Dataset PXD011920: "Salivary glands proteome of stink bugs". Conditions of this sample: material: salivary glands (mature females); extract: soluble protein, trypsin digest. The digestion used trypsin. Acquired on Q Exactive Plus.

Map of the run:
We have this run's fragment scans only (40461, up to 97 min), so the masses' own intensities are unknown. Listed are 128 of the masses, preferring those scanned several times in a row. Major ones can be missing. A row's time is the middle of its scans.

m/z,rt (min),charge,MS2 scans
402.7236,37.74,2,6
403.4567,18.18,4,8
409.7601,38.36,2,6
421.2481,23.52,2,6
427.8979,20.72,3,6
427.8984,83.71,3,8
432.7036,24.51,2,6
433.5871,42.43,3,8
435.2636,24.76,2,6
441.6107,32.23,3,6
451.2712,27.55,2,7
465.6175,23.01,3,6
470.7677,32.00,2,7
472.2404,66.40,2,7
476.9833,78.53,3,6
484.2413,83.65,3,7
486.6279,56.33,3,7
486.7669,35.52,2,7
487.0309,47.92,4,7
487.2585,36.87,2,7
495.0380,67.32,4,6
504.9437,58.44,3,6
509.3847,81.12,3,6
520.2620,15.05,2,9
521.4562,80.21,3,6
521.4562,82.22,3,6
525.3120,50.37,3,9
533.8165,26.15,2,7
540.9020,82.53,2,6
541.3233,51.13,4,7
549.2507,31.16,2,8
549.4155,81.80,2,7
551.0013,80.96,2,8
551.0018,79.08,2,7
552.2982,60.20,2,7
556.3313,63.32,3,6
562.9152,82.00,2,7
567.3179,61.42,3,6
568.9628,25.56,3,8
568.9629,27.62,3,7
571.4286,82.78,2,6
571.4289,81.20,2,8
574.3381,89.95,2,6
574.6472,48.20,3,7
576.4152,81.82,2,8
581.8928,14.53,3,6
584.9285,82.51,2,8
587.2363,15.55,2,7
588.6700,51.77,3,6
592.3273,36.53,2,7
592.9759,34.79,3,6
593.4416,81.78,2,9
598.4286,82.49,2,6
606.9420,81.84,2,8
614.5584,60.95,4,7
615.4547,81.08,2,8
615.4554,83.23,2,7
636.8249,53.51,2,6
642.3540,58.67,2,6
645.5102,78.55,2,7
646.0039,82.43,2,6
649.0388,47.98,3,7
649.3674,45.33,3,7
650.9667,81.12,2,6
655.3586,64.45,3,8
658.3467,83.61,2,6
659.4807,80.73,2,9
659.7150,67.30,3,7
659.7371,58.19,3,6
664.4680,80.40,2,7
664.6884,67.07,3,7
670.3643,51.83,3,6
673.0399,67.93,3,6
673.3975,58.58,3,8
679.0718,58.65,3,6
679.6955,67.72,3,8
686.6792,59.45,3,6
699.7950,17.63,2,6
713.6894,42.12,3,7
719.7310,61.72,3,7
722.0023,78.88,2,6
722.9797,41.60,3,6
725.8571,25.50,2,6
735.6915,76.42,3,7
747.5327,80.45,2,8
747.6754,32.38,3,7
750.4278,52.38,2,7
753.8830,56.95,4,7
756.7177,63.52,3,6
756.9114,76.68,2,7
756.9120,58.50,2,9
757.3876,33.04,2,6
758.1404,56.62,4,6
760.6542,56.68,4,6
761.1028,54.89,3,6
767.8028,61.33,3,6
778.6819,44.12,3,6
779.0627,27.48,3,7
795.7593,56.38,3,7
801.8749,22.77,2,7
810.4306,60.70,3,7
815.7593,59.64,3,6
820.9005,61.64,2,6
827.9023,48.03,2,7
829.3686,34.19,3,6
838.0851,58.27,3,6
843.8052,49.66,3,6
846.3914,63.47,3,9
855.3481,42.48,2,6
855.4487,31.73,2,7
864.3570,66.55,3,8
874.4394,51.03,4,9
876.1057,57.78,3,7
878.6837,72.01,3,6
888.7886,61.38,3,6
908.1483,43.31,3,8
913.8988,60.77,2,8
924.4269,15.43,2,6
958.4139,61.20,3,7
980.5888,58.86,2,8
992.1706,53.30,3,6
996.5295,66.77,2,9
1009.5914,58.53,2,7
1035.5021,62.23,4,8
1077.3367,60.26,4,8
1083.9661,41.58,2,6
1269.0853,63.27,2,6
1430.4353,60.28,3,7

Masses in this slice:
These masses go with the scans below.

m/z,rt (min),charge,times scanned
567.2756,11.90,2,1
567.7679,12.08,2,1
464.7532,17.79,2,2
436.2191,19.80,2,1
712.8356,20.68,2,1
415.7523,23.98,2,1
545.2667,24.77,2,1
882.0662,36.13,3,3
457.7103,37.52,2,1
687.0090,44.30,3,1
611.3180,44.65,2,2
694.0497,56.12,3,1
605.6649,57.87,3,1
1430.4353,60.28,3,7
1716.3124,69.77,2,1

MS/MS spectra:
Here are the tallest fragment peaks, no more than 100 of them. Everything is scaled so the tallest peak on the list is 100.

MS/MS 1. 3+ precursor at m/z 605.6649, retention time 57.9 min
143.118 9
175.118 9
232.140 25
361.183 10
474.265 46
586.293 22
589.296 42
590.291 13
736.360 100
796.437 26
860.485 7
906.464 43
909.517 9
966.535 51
Assignment: LSHFTPLLGIFDLEGR
Assignment confidence: confident, 99%
Runners-up: none close
Peak identities: 175.118 y1; 232.140 y2; 361.183 y3; 474.265 y4; 586.293 b5; 589.296 y5; 736.360 y6; 796.437 b7; 906.464 y8; 909.517 b8; 966.535 b9

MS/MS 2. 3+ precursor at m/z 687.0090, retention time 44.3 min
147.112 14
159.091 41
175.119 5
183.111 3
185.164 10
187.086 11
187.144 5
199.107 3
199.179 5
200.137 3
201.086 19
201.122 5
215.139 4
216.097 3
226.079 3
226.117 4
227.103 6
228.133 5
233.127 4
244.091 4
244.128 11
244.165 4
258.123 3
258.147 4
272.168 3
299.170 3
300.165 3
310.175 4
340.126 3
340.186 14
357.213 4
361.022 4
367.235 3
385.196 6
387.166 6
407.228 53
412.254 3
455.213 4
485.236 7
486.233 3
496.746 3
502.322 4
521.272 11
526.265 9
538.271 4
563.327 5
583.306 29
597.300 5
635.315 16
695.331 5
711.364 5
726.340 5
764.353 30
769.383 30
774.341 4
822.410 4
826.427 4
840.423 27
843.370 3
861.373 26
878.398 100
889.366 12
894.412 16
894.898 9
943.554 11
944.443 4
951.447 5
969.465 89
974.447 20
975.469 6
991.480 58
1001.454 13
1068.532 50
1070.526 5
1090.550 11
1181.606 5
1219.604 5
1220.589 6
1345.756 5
Assignment: KDPELWAEVLNENNPYK
Assignment confidence: confident, 99%
Runners-up: none close
Peak identities: 147.112 y1; 159.091 imm. W; 200.137 LN-CO internal; 201.086 AE internal; 216.097 NE-CO internal; 226.079 NE-H2O internal; 226.117 b2-H2O; 227.103 b2-NH3; 228.133 LN internal; 244.091 NE internal; 244.128 b2; 258.123 WA internal; 310.175 y2; 340.186 PEL internal; 385.196 b6(2+); 387.166 WAE internal; 407.228 y3; 455.213 DPEL internal; 485.236 b8(2+); 486.233 WAEV internal; 521.272 y4; 526.265 PELW internal; 583.306 b5; 597.300 PELWA internal; 635.315 y5; 726.340 PELWAE internal; 764.353 y6; 769.383 b6; 822.410 b7-H2O; 840.423 b7; 861.373 y7-NH3; 878.398 y7; 951.447 b8-H2O; 969.465 b8; 974.447 y8-NH3; 991.480 y8; 1068.532 b9; 1090.550 y9; 1181.606 b10

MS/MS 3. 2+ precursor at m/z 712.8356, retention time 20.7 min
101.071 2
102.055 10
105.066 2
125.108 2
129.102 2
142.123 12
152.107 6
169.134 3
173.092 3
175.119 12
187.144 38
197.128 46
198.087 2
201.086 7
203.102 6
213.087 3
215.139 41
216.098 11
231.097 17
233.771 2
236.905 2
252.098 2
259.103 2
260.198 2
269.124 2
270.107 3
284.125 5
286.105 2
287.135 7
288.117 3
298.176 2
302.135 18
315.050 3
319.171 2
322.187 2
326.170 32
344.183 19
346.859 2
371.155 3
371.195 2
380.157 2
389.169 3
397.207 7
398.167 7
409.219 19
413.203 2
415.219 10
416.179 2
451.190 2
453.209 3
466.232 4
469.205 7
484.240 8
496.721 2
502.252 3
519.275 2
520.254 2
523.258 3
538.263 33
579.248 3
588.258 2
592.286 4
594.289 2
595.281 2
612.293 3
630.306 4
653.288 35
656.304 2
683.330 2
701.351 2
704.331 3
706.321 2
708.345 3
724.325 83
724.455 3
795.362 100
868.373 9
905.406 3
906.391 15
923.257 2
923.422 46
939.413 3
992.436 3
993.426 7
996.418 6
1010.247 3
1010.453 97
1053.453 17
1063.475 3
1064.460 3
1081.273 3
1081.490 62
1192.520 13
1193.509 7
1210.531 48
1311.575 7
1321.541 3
Assignment: LTEASQAADESFR
Assignment confidence: confident, 99%
Runners-up: none close
Peak identities: 101.071 imm. Q; 102.055 imm. E; 173.092 EA-CO internal; 175.119 y1; 187.144 a2; 197.128 b2-H2O; 198.087 SQ-H2O internal; 201.086 EA internal; 203.102 TE-CO internal; 213.087 TE-H2O internal; 215.139 b2; 216.098 SQ internal; 231.097 TE internal; 269.124 ASQ-H2O internal; 270.107 EAS-H2O internal; 284.125 TEA-H2O internal; 287.135 ASQ internal; 288.117 EAS internal; 302.135 TEA internal; 322.187 y2; 326.170 b3-H2O; 344.183 b3; 389.169 TEAS internal; 397.207 b4-H2O; 409.219 y3; 415.219 b4; 416.179 EASQ internal; 453.209 y8-H2O(2+); 484.240 b5-H2O; 496.721 y9-H2O(2+); 502.252 b5; 520.254 y4-H2O; 538.263 y4; 612.293 b6-H2O; 630.306 b6; 653.288 y5; 683.330 b7-H2O; 701.351 b7; 706.321 y6-H2O; 724.325 y6; 795.362 y7; 905.406 y8-H2O; 906.391 y8-NH3; 923.422 y8; 992.436 y9-H2O; 993.426 y9-NH3; 1010.453 y9; 1063.475 y10-H2O; 1064.460 y10-NH3; 1081.490 y10; 1192.520 y11-H2O; 1193.509 y11-NH3; 1210.531 y11; 1311.575 y12

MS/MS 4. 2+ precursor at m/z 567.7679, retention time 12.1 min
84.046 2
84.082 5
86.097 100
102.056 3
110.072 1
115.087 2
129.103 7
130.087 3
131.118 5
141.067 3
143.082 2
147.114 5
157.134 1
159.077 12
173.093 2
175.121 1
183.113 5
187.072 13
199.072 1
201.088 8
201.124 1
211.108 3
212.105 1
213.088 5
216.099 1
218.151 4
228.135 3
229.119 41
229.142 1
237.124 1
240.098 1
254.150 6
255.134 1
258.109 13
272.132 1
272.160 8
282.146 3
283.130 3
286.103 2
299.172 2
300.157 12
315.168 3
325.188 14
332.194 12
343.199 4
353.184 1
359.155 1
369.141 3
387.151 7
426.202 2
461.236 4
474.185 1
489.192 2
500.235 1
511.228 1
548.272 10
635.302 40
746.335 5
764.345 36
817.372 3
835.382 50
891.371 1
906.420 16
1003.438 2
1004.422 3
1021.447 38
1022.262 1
Assignment: LN[+0.9840]AAESSENAK
Assignment confidence: confident, 99%
Runners-up: none close
Peak identities: 84.046 imm. E-H2O; 84.082 imm. K-NH3; 86.097 imm. L/I; 102.056 imm. E; 115.087 AA-CO internal; 129.103 y1-H2O; 130.087 y1-NH3; 143.082 AA internal; 147.114 y1; 159.077 N[+0.9840]A-CO internal; 173.093 AE-CO internal; 187.072 N[+0.9840]A internal; 201.088 AE internal; 201.124 a2; 211.108 b2-H2O; 218.151 y2; 229.119 b2; 258.109 N[+0.9840]AA internal; 272.160 a3; 282.146 b3-H2O; 283.130 b3-NH3; 300.157 b3; 315.168 y3-NH3; 332.194 y3; 353.184 b4-H2O; 359.155 AAES internal; 387.151 N[+0.9840]AAE internal; 461.236 y4; 500.235 b5; 511.228 y10(2+); 548.272 y5; 635.302 y6; 746.335 y7-H2O; 764.345 y7; 817.372 y8-H2O; 835.382 y8; 906.420 y9; 1003.438 y10-H2O; 1004.422 y10-NH3; 1021.447 y10

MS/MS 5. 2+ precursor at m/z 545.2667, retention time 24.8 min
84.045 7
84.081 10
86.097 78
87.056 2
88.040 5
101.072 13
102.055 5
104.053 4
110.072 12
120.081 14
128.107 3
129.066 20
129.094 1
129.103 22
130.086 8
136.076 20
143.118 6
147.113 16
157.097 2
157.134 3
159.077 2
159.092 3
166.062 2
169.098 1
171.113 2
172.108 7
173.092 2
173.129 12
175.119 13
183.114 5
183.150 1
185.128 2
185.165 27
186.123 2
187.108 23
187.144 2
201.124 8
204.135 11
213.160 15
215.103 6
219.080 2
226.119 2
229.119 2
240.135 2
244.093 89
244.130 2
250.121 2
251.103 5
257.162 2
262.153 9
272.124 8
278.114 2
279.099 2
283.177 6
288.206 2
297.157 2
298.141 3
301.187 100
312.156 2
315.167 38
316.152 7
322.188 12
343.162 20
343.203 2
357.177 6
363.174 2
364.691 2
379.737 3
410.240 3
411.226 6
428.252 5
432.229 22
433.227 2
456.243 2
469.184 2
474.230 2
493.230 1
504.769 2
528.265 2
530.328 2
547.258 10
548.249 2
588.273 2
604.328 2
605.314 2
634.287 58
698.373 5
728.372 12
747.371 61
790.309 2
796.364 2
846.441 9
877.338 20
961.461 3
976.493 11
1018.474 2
Assignment: AGDVLSDMPGK
Assignment confidence: confident, 99%
Runners-up: none close
Peak identities: 84.081 imm. K-NH3; 86.097 imm. L/I; 88.040 imm. D; 101.072 a2; 104.053 imm. M; 129.066 b2; 129.103 y1-H2O; 130.086 y1-NH3; 147.113 y1; 173.129 LS-CO internal; 183.114 LS-H2O internal; 185.165 VL-CO internal; 186.123 y2-H2O; 187.108 y2-NH3; 201.124 LS internal; 204.135 y2; 213.160 VL internal; 215.103 DV internal; 244.093 b3; 272.124 GDV internal; 283.177 y3-H2O; 298.141 LSD-H2O internal; 301.187 y3; 315.167 a4; 316.152 LSD internal; 343.162 b4; 428.252 a5; 432.229 y4; 456.243 b5; 547.258 y5; 634.287 y6; 747.371 y7; 846.441 y8; 961.461 y9

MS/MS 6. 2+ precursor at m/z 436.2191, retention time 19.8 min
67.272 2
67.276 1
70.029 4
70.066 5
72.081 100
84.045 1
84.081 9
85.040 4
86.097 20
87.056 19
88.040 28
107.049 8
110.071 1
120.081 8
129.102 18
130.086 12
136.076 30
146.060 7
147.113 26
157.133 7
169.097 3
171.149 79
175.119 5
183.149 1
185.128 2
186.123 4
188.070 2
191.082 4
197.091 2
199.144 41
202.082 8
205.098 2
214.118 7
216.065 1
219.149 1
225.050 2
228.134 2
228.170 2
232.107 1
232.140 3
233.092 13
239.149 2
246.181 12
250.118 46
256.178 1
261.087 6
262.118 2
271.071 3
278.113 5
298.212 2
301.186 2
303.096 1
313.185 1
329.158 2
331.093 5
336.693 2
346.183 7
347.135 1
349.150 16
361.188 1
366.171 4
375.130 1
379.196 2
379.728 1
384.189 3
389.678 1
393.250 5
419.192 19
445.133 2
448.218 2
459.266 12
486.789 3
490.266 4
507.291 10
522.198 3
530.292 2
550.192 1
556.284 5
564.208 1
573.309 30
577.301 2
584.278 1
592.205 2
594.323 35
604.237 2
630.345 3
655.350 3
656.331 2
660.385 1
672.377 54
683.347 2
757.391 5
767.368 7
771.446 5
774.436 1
Assignment: NYSNFVK
Assignment confidence: fairly confident, 95%
Runners-up: none close
Peak identities: 72.081 imm. V; 84.081 imm. K-NH3; 87.056 a1; 120.081 imm. F; 129.102 y1-H2O; 130.086 y1-NH3; 136.076 imm. Y; 147.113 y1; 228.170 y2-H2O; 246.181 y2; 250.118 a2; 261.087 b2-NH3; 278.113 b2; 347.135 b3-H2O; 349.150 SNF internal; 361.188 NFV internal; 379.196 y6(2+); 393.250 y3; 448.218 SNFV internal; 490.266 y4-NH3; 507.291 y4; 577.301 y5-NH3; 594.323 y5; 757.391 y6

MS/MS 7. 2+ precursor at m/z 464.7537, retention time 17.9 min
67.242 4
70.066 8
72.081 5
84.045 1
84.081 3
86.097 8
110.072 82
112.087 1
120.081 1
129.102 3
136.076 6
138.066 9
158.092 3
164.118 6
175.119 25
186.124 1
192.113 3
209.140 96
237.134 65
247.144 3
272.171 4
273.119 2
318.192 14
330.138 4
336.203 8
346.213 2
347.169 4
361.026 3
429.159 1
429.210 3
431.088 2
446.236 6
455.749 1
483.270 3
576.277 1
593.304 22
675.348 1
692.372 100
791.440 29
Assignment: HVVFVGDR
Assignment confidence: confident, 99%
Runners-up: none close
Peak identities: 72.081 imm. V; 110.072 imm. H; 112.087 imm. R-NH3; 120.081 imm. F; 158.092 y1-NH3; 175.119 y1; 209.140 a2; 237.134 b2; 247.144 VF internal; 273.119 y2-NH3; 318.192 b3-H2O; 330.138 y3-NH3; 336.203 b3; 346.213 VVF internal; 347.169 y3; 429.210 y4-NH3; 446.236 y4; 455.749 prec-H2O(2+); 483.270 b4; 576.277 y5-NH3; 593.304 y5; 675.348 y6-NH3; 692.372 y6; 791.440 y7

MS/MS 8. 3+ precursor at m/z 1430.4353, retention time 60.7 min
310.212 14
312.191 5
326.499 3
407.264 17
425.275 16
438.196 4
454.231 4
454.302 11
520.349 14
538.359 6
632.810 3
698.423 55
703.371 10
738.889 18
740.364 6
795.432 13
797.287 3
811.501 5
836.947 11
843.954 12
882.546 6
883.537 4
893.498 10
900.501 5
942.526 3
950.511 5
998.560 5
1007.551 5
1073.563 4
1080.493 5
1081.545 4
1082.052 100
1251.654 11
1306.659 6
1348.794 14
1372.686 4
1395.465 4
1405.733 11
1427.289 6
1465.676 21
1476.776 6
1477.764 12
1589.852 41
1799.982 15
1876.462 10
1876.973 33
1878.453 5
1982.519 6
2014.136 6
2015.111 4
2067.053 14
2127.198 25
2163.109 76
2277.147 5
Assignment: no confident match

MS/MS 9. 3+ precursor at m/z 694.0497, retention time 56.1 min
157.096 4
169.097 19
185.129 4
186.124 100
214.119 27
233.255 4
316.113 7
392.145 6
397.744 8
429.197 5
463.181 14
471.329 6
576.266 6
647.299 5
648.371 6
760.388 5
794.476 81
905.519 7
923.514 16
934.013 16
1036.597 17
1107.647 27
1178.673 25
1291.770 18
Assignment: NVFDEAILAALEPPEPVKK
Assignment confidence: fairly confident, 90%
Runners-up: none close
Peak identities: 185.129 AI internal; 186.124 a2; 214.119 b2; 316.113 DEA internal; 392.145 FDE internal; 397.744 y7(2+); 429.197 DEAI internal; 463.181 FDEA internal; 471.329 y4; 648.371 PPEPVK internal; 794.476 y7; 905.519 y8-H2O; 923.514 y8; 934.013 y17(2+); 1036.597 y9; 1107.647 y10; 1178.673 y11; 1291.770 y12

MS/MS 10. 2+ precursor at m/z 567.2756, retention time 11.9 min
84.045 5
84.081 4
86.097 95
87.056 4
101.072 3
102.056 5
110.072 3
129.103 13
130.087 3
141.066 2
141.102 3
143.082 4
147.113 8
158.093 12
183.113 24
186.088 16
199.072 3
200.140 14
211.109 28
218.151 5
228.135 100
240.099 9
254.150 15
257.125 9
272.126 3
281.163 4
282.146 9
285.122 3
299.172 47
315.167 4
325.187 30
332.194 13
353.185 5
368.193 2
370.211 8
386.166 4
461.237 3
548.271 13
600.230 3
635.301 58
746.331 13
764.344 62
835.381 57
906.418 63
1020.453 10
Relative to scan 4, the neutral mass is about 0.98 Da lighter. Recurring here: that scan's y2, y3, y4, y5, y6, y7, y8 and y9. Moved by the same mass: scan 4's b2 to 228.135, b3 to 299.172, y10 to 1020.453.
Assignment: LNAAESSENAK
Assignment confidence: confident, 99%
Runners-up: none close
Peak identities: 84.045 imm. E-H2O; 84.081 imm. K-NH3; 86.097 imm. L/I; 87.056 imm. N; 102.056 imm. E; 129.103 y1-H2O; 130.087 y1-NH3; 143.082 AA internal; 147.113 y1; 158.093 NA-CO internal; 186.088 NA internal; 200.140 a2; 211.109 b2-NH3; 218.151 y2; 228.135 b2; 257.125 NAA internal; 272.126 AAE internal; 281.163 b3-H2O; 282.146 b3-NH3; 299.172 b3; 315.167 y3-NH3; 332.194 y3; 353.185 b4-NH3; 370.211 b4; 386.166 NAAE internal; 461.237 y4; 548.271 y5; 635.301 y6; 746.331 y7-H2O; 764.344 y7; 835.381 y8; 906.418 y9; 1020.453 y10

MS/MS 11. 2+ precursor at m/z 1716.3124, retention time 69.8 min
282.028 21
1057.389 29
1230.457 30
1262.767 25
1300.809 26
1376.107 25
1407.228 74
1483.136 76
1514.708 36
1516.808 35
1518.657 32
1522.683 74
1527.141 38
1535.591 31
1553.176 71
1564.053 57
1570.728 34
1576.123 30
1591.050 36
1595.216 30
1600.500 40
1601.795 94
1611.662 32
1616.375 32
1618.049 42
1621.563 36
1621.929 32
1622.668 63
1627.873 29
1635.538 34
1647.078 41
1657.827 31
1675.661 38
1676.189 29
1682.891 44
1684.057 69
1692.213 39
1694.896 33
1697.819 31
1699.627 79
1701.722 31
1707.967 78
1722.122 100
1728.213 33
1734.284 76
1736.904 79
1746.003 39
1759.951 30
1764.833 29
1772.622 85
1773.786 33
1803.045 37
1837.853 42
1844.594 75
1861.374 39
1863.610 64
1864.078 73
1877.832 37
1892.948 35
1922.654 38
Assignment: unassigned

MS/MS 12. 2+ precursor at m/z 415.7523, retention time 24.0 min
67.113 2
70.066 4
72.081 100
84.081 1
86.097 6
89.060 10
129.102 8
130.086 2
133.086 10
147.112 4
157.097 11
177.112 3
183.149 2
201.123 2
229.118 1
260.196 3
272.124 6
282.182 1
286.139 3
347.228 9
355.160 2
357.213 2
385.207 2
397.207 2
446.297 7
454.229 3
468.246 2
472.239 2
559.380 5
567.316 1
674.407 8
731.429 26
Assignment: VGDIVSIK
Assignment confidence: confident, 99%
Runners-up: none close
Peak identities: 72.081 imm. V; 84.081 imm. K-NH3; 86.097 imm. L/I; 129.102 a2; 130.086 y1-NH3; 147.112 y1; 157.097 b2; 201.123 SI internal; 229.118 DI internal; 260.196 y2; 272.124 b3; 286.139 GDI internal; 347.228 y3; 357.213 y7-H2O(2+); 385.207 b4; 446.297 y4; 559.380 y5; 674.407 y6; 731.429 y7

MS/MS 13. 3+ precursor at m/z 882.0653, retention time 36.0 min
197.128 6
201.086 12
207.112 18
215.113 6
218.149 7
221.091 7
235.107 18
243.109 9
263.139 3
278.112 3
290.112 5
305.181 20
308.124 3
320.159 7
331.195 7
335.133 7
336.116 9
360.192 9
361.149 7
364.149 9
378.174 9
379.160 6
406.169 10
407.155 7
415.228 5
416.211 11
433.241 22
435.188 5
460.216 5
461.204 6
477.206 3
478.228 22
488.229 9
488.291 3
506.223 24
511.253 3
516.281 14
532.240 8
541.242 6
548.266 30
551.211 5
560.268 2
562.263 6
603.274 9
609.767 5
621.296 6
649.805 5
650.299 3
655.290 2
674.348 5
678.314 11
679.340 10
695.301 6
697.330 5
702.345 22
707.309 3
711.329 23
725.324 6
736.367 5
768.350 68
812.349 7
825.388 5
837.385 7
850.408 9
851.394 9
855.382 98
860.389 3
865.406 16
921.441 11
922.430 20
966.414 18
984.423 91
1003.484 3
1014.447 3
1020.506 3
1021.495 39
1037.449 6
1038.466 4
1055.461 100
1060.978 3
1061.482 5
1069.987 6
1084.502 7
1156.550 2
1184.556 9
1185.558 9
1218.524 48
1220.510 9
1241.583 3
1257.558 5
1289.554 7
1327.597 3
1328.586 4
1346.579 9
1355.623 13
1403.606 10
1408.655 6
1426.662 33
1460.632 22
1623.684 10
Assignment: SGYPGYYPSVIGGGAYAESGYDQSAK
Assignment confidence: confident, 99%
Runners-up: none close
Peak identities: 201.086 AE internal; 207.112 AY-CO internal; 218.149 y2; 221.091 GY internal; 235.107 AY internal; 243.109 GGGA internal; 290.112 b3-H2O; 305.181 y3; 308.124 b3; 336.116 GYD internal; 364.149 YAE internal; 407.155 YDQ internal; 415.228 y4-H2O; 416.211 y4-NH3; 433.241 y4; 435.188 AYAE internal; 548.266 y5; 609.767 y11(2+); 711.329 y6; 768.350 y7; 855.382 y8; 966.414 y9-H2O; 984.423 y9; 1037.449 y10-H2O; 1055.461 y10; 1184.556 b11; 1185.558 b11 13C; 1218.524 y11; 1241.583 b12; 1289.554 y12; 1346.579 y13; 1355.623 b14; 1403.606 y14; 1408.655 b15-H2O; 1426.662 b15; 1460.632 y15

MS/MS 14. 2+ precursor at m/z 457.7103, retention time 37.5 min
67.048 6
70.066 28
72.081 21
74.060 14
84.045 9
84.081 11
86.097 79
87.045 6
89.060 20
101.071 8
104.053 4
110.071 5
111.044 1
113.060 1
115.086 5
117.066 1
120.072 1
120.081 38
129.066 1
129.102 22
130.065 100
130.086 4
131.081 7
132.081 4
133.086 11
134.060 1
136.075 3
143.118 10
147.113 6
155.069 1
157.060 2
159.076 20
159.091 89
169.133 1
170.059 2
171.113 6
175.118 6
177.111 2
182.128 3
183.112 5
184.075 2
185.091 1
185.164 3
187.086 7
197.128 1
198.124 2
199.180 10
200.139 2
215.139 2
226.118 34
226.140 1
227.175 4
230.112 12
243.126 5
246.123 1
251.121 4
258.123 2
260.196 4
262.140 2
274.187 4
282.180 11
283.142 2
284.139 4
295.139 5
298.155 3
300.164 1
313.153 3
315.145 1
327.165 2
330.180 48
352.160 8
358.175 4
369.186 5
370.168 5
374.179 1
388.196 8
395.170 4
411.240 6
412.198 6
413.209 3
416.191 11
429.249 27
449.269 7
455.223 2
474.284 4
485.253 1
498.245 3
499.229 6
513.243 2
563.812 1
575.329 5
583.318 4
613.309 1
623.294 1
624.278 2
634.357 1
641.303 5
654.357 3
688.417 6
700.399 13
Assignment: no confident match

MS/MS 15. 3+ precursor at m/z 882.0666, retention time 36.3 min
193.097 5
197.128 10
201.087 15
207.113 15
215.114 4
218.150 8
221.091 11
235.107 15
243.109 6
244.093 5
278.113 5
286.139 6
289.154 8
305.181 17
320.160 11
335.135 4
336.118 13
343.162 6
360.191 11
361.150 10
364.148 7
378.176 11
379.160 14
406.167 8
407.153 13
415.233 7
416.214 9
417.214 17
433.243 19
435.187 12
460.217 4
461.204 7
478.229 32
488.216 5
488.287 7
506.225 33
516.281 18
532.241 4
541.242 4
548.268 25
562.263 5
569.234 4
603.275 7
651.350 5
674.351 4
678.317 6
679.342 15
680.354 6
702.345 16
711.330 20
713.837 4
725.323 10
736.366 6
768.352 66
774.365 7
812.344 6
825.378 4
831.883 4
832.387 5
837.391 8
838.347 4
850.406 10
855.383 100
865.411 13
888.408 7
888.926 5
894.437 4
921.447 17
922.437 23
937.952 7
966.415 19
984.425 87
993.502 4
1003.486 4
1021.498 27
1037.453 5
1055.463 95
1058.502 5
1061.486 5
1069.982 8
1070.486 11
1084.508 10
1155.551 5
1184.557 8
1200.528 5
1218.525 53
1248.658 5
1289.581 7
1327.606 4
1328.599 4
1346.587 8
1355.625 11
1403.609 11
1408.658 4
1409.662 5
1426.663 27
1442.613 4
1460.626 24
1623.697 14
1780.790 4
Same precursor as scan 13 and at about the same time. Shared peaks include scan 13's y7, y8, y9, y10, y11, y13, y14 and y15.
Assignment: SGYPGYYPSVIGGGAYAESGYDQSAK
Assignment confidence: confident, 99%
Runners-up: none close
Peak identities: 193.097 GY-CO internal; 201.087 AE internal; 207.113 AY-CO internal; 218.150 y2; 221.091 GY internal; 235.107 AY internal; 243.109 GGGA internal; 244.093 DQ internal; 305.181 y3; 336.118 GYD internal; 364.148 YAE internal; 407.153 YDQ internal; 415.233 y4-H2O; 416.214 y4-NH3; 433.243 y4; 435.187 AYAE internal; 548.268 y5; 711.330 y6; 768.352 y7; 855.383 y8; 966.415 y9-H2O; 984.425 y9; 1037.453 y10-H2O; 1055.463 y10; 1184.557 b11; 1218.525 y11; 1346.587 y13; 1355.625 b14; 1403.609 y14; 1408.658 b15-H2O; 1409.662 b15-H2O 13C; 1426.663 b15; 1442.613 y15-H2O; 1460.626 y15

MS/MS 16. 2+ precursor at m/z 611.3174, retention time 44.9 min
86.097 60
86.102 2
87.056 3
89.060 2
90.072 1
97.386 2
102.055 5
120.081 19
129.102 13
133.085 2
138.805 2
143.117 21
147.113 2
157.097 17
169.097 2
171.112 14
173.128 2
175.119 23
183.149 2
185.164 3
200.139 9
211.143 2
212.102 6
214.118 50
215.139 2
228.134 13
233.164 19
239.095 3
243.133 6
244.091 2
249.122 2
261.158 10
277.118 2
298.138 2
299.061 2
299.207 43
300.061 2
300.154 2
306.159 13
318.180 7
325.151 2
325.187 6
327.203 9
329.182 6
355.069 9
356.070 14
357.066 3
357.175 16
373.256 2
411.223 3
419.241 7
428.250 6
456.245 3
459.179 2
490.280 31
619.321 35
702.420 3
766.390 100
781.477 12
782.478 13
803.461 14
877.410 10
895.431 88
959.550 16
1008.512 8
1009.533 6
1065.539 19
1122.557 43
Assignment: VGGLEFEALMR
Assignment confidence: confident, 99%
Runners-up: none close
Peak identities: 86.097 imm. L/I; 102.055 imm. E; 120.081 imm. F; 129.102 a2; 143.117 GL-CO internal; 157.097 b2; 171.112 GL internal; 175.119 y1; 214.118 b3; 215.139 LE-CO internal; 228.134 GGL internal; 243.133 LE internal; 249.122 EF-CO internal; 277.118 EF internal; 299.207 a4; 300.154 GLE internal; 306.159 y2; 327.203 b4; 357.175 GGLE internal; 419.241 y3; 428.250 a5; 456.245 b5; 490.280 y4; 619.321 y5; 766.390 y6; 895.431 y7; 1008.512 y8; 1065.539 y9; 1122.557 y10

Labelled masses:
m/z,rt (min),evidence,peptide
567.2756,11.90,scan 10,LNAAESSENAK
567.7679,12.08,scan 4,LN[+0.9840]AAESSENAK
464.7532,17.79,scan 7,HVVFVGDR
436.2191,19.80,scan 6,NYSNFVK
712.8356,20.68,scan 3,LTEASQAADESFR
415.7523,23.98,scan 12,VGDIVSIK
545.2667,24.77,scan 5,AGDVLSDMPGK
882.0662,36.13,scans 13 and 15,SGYPGYYPSVIGGGAYAESGYDQSAK
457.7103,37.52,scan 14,unlabelled
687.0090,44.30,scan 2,KDPELWAEVLNENNPYK
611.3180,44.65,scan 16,VGGLEFEALMR
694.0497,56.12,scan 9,NVFDEAILAALEPPEPVKK
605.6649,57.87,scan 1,LSHFTPLLGIFDLEGR
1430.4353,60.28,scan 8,unlabelled
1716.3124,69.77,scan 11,unlabelled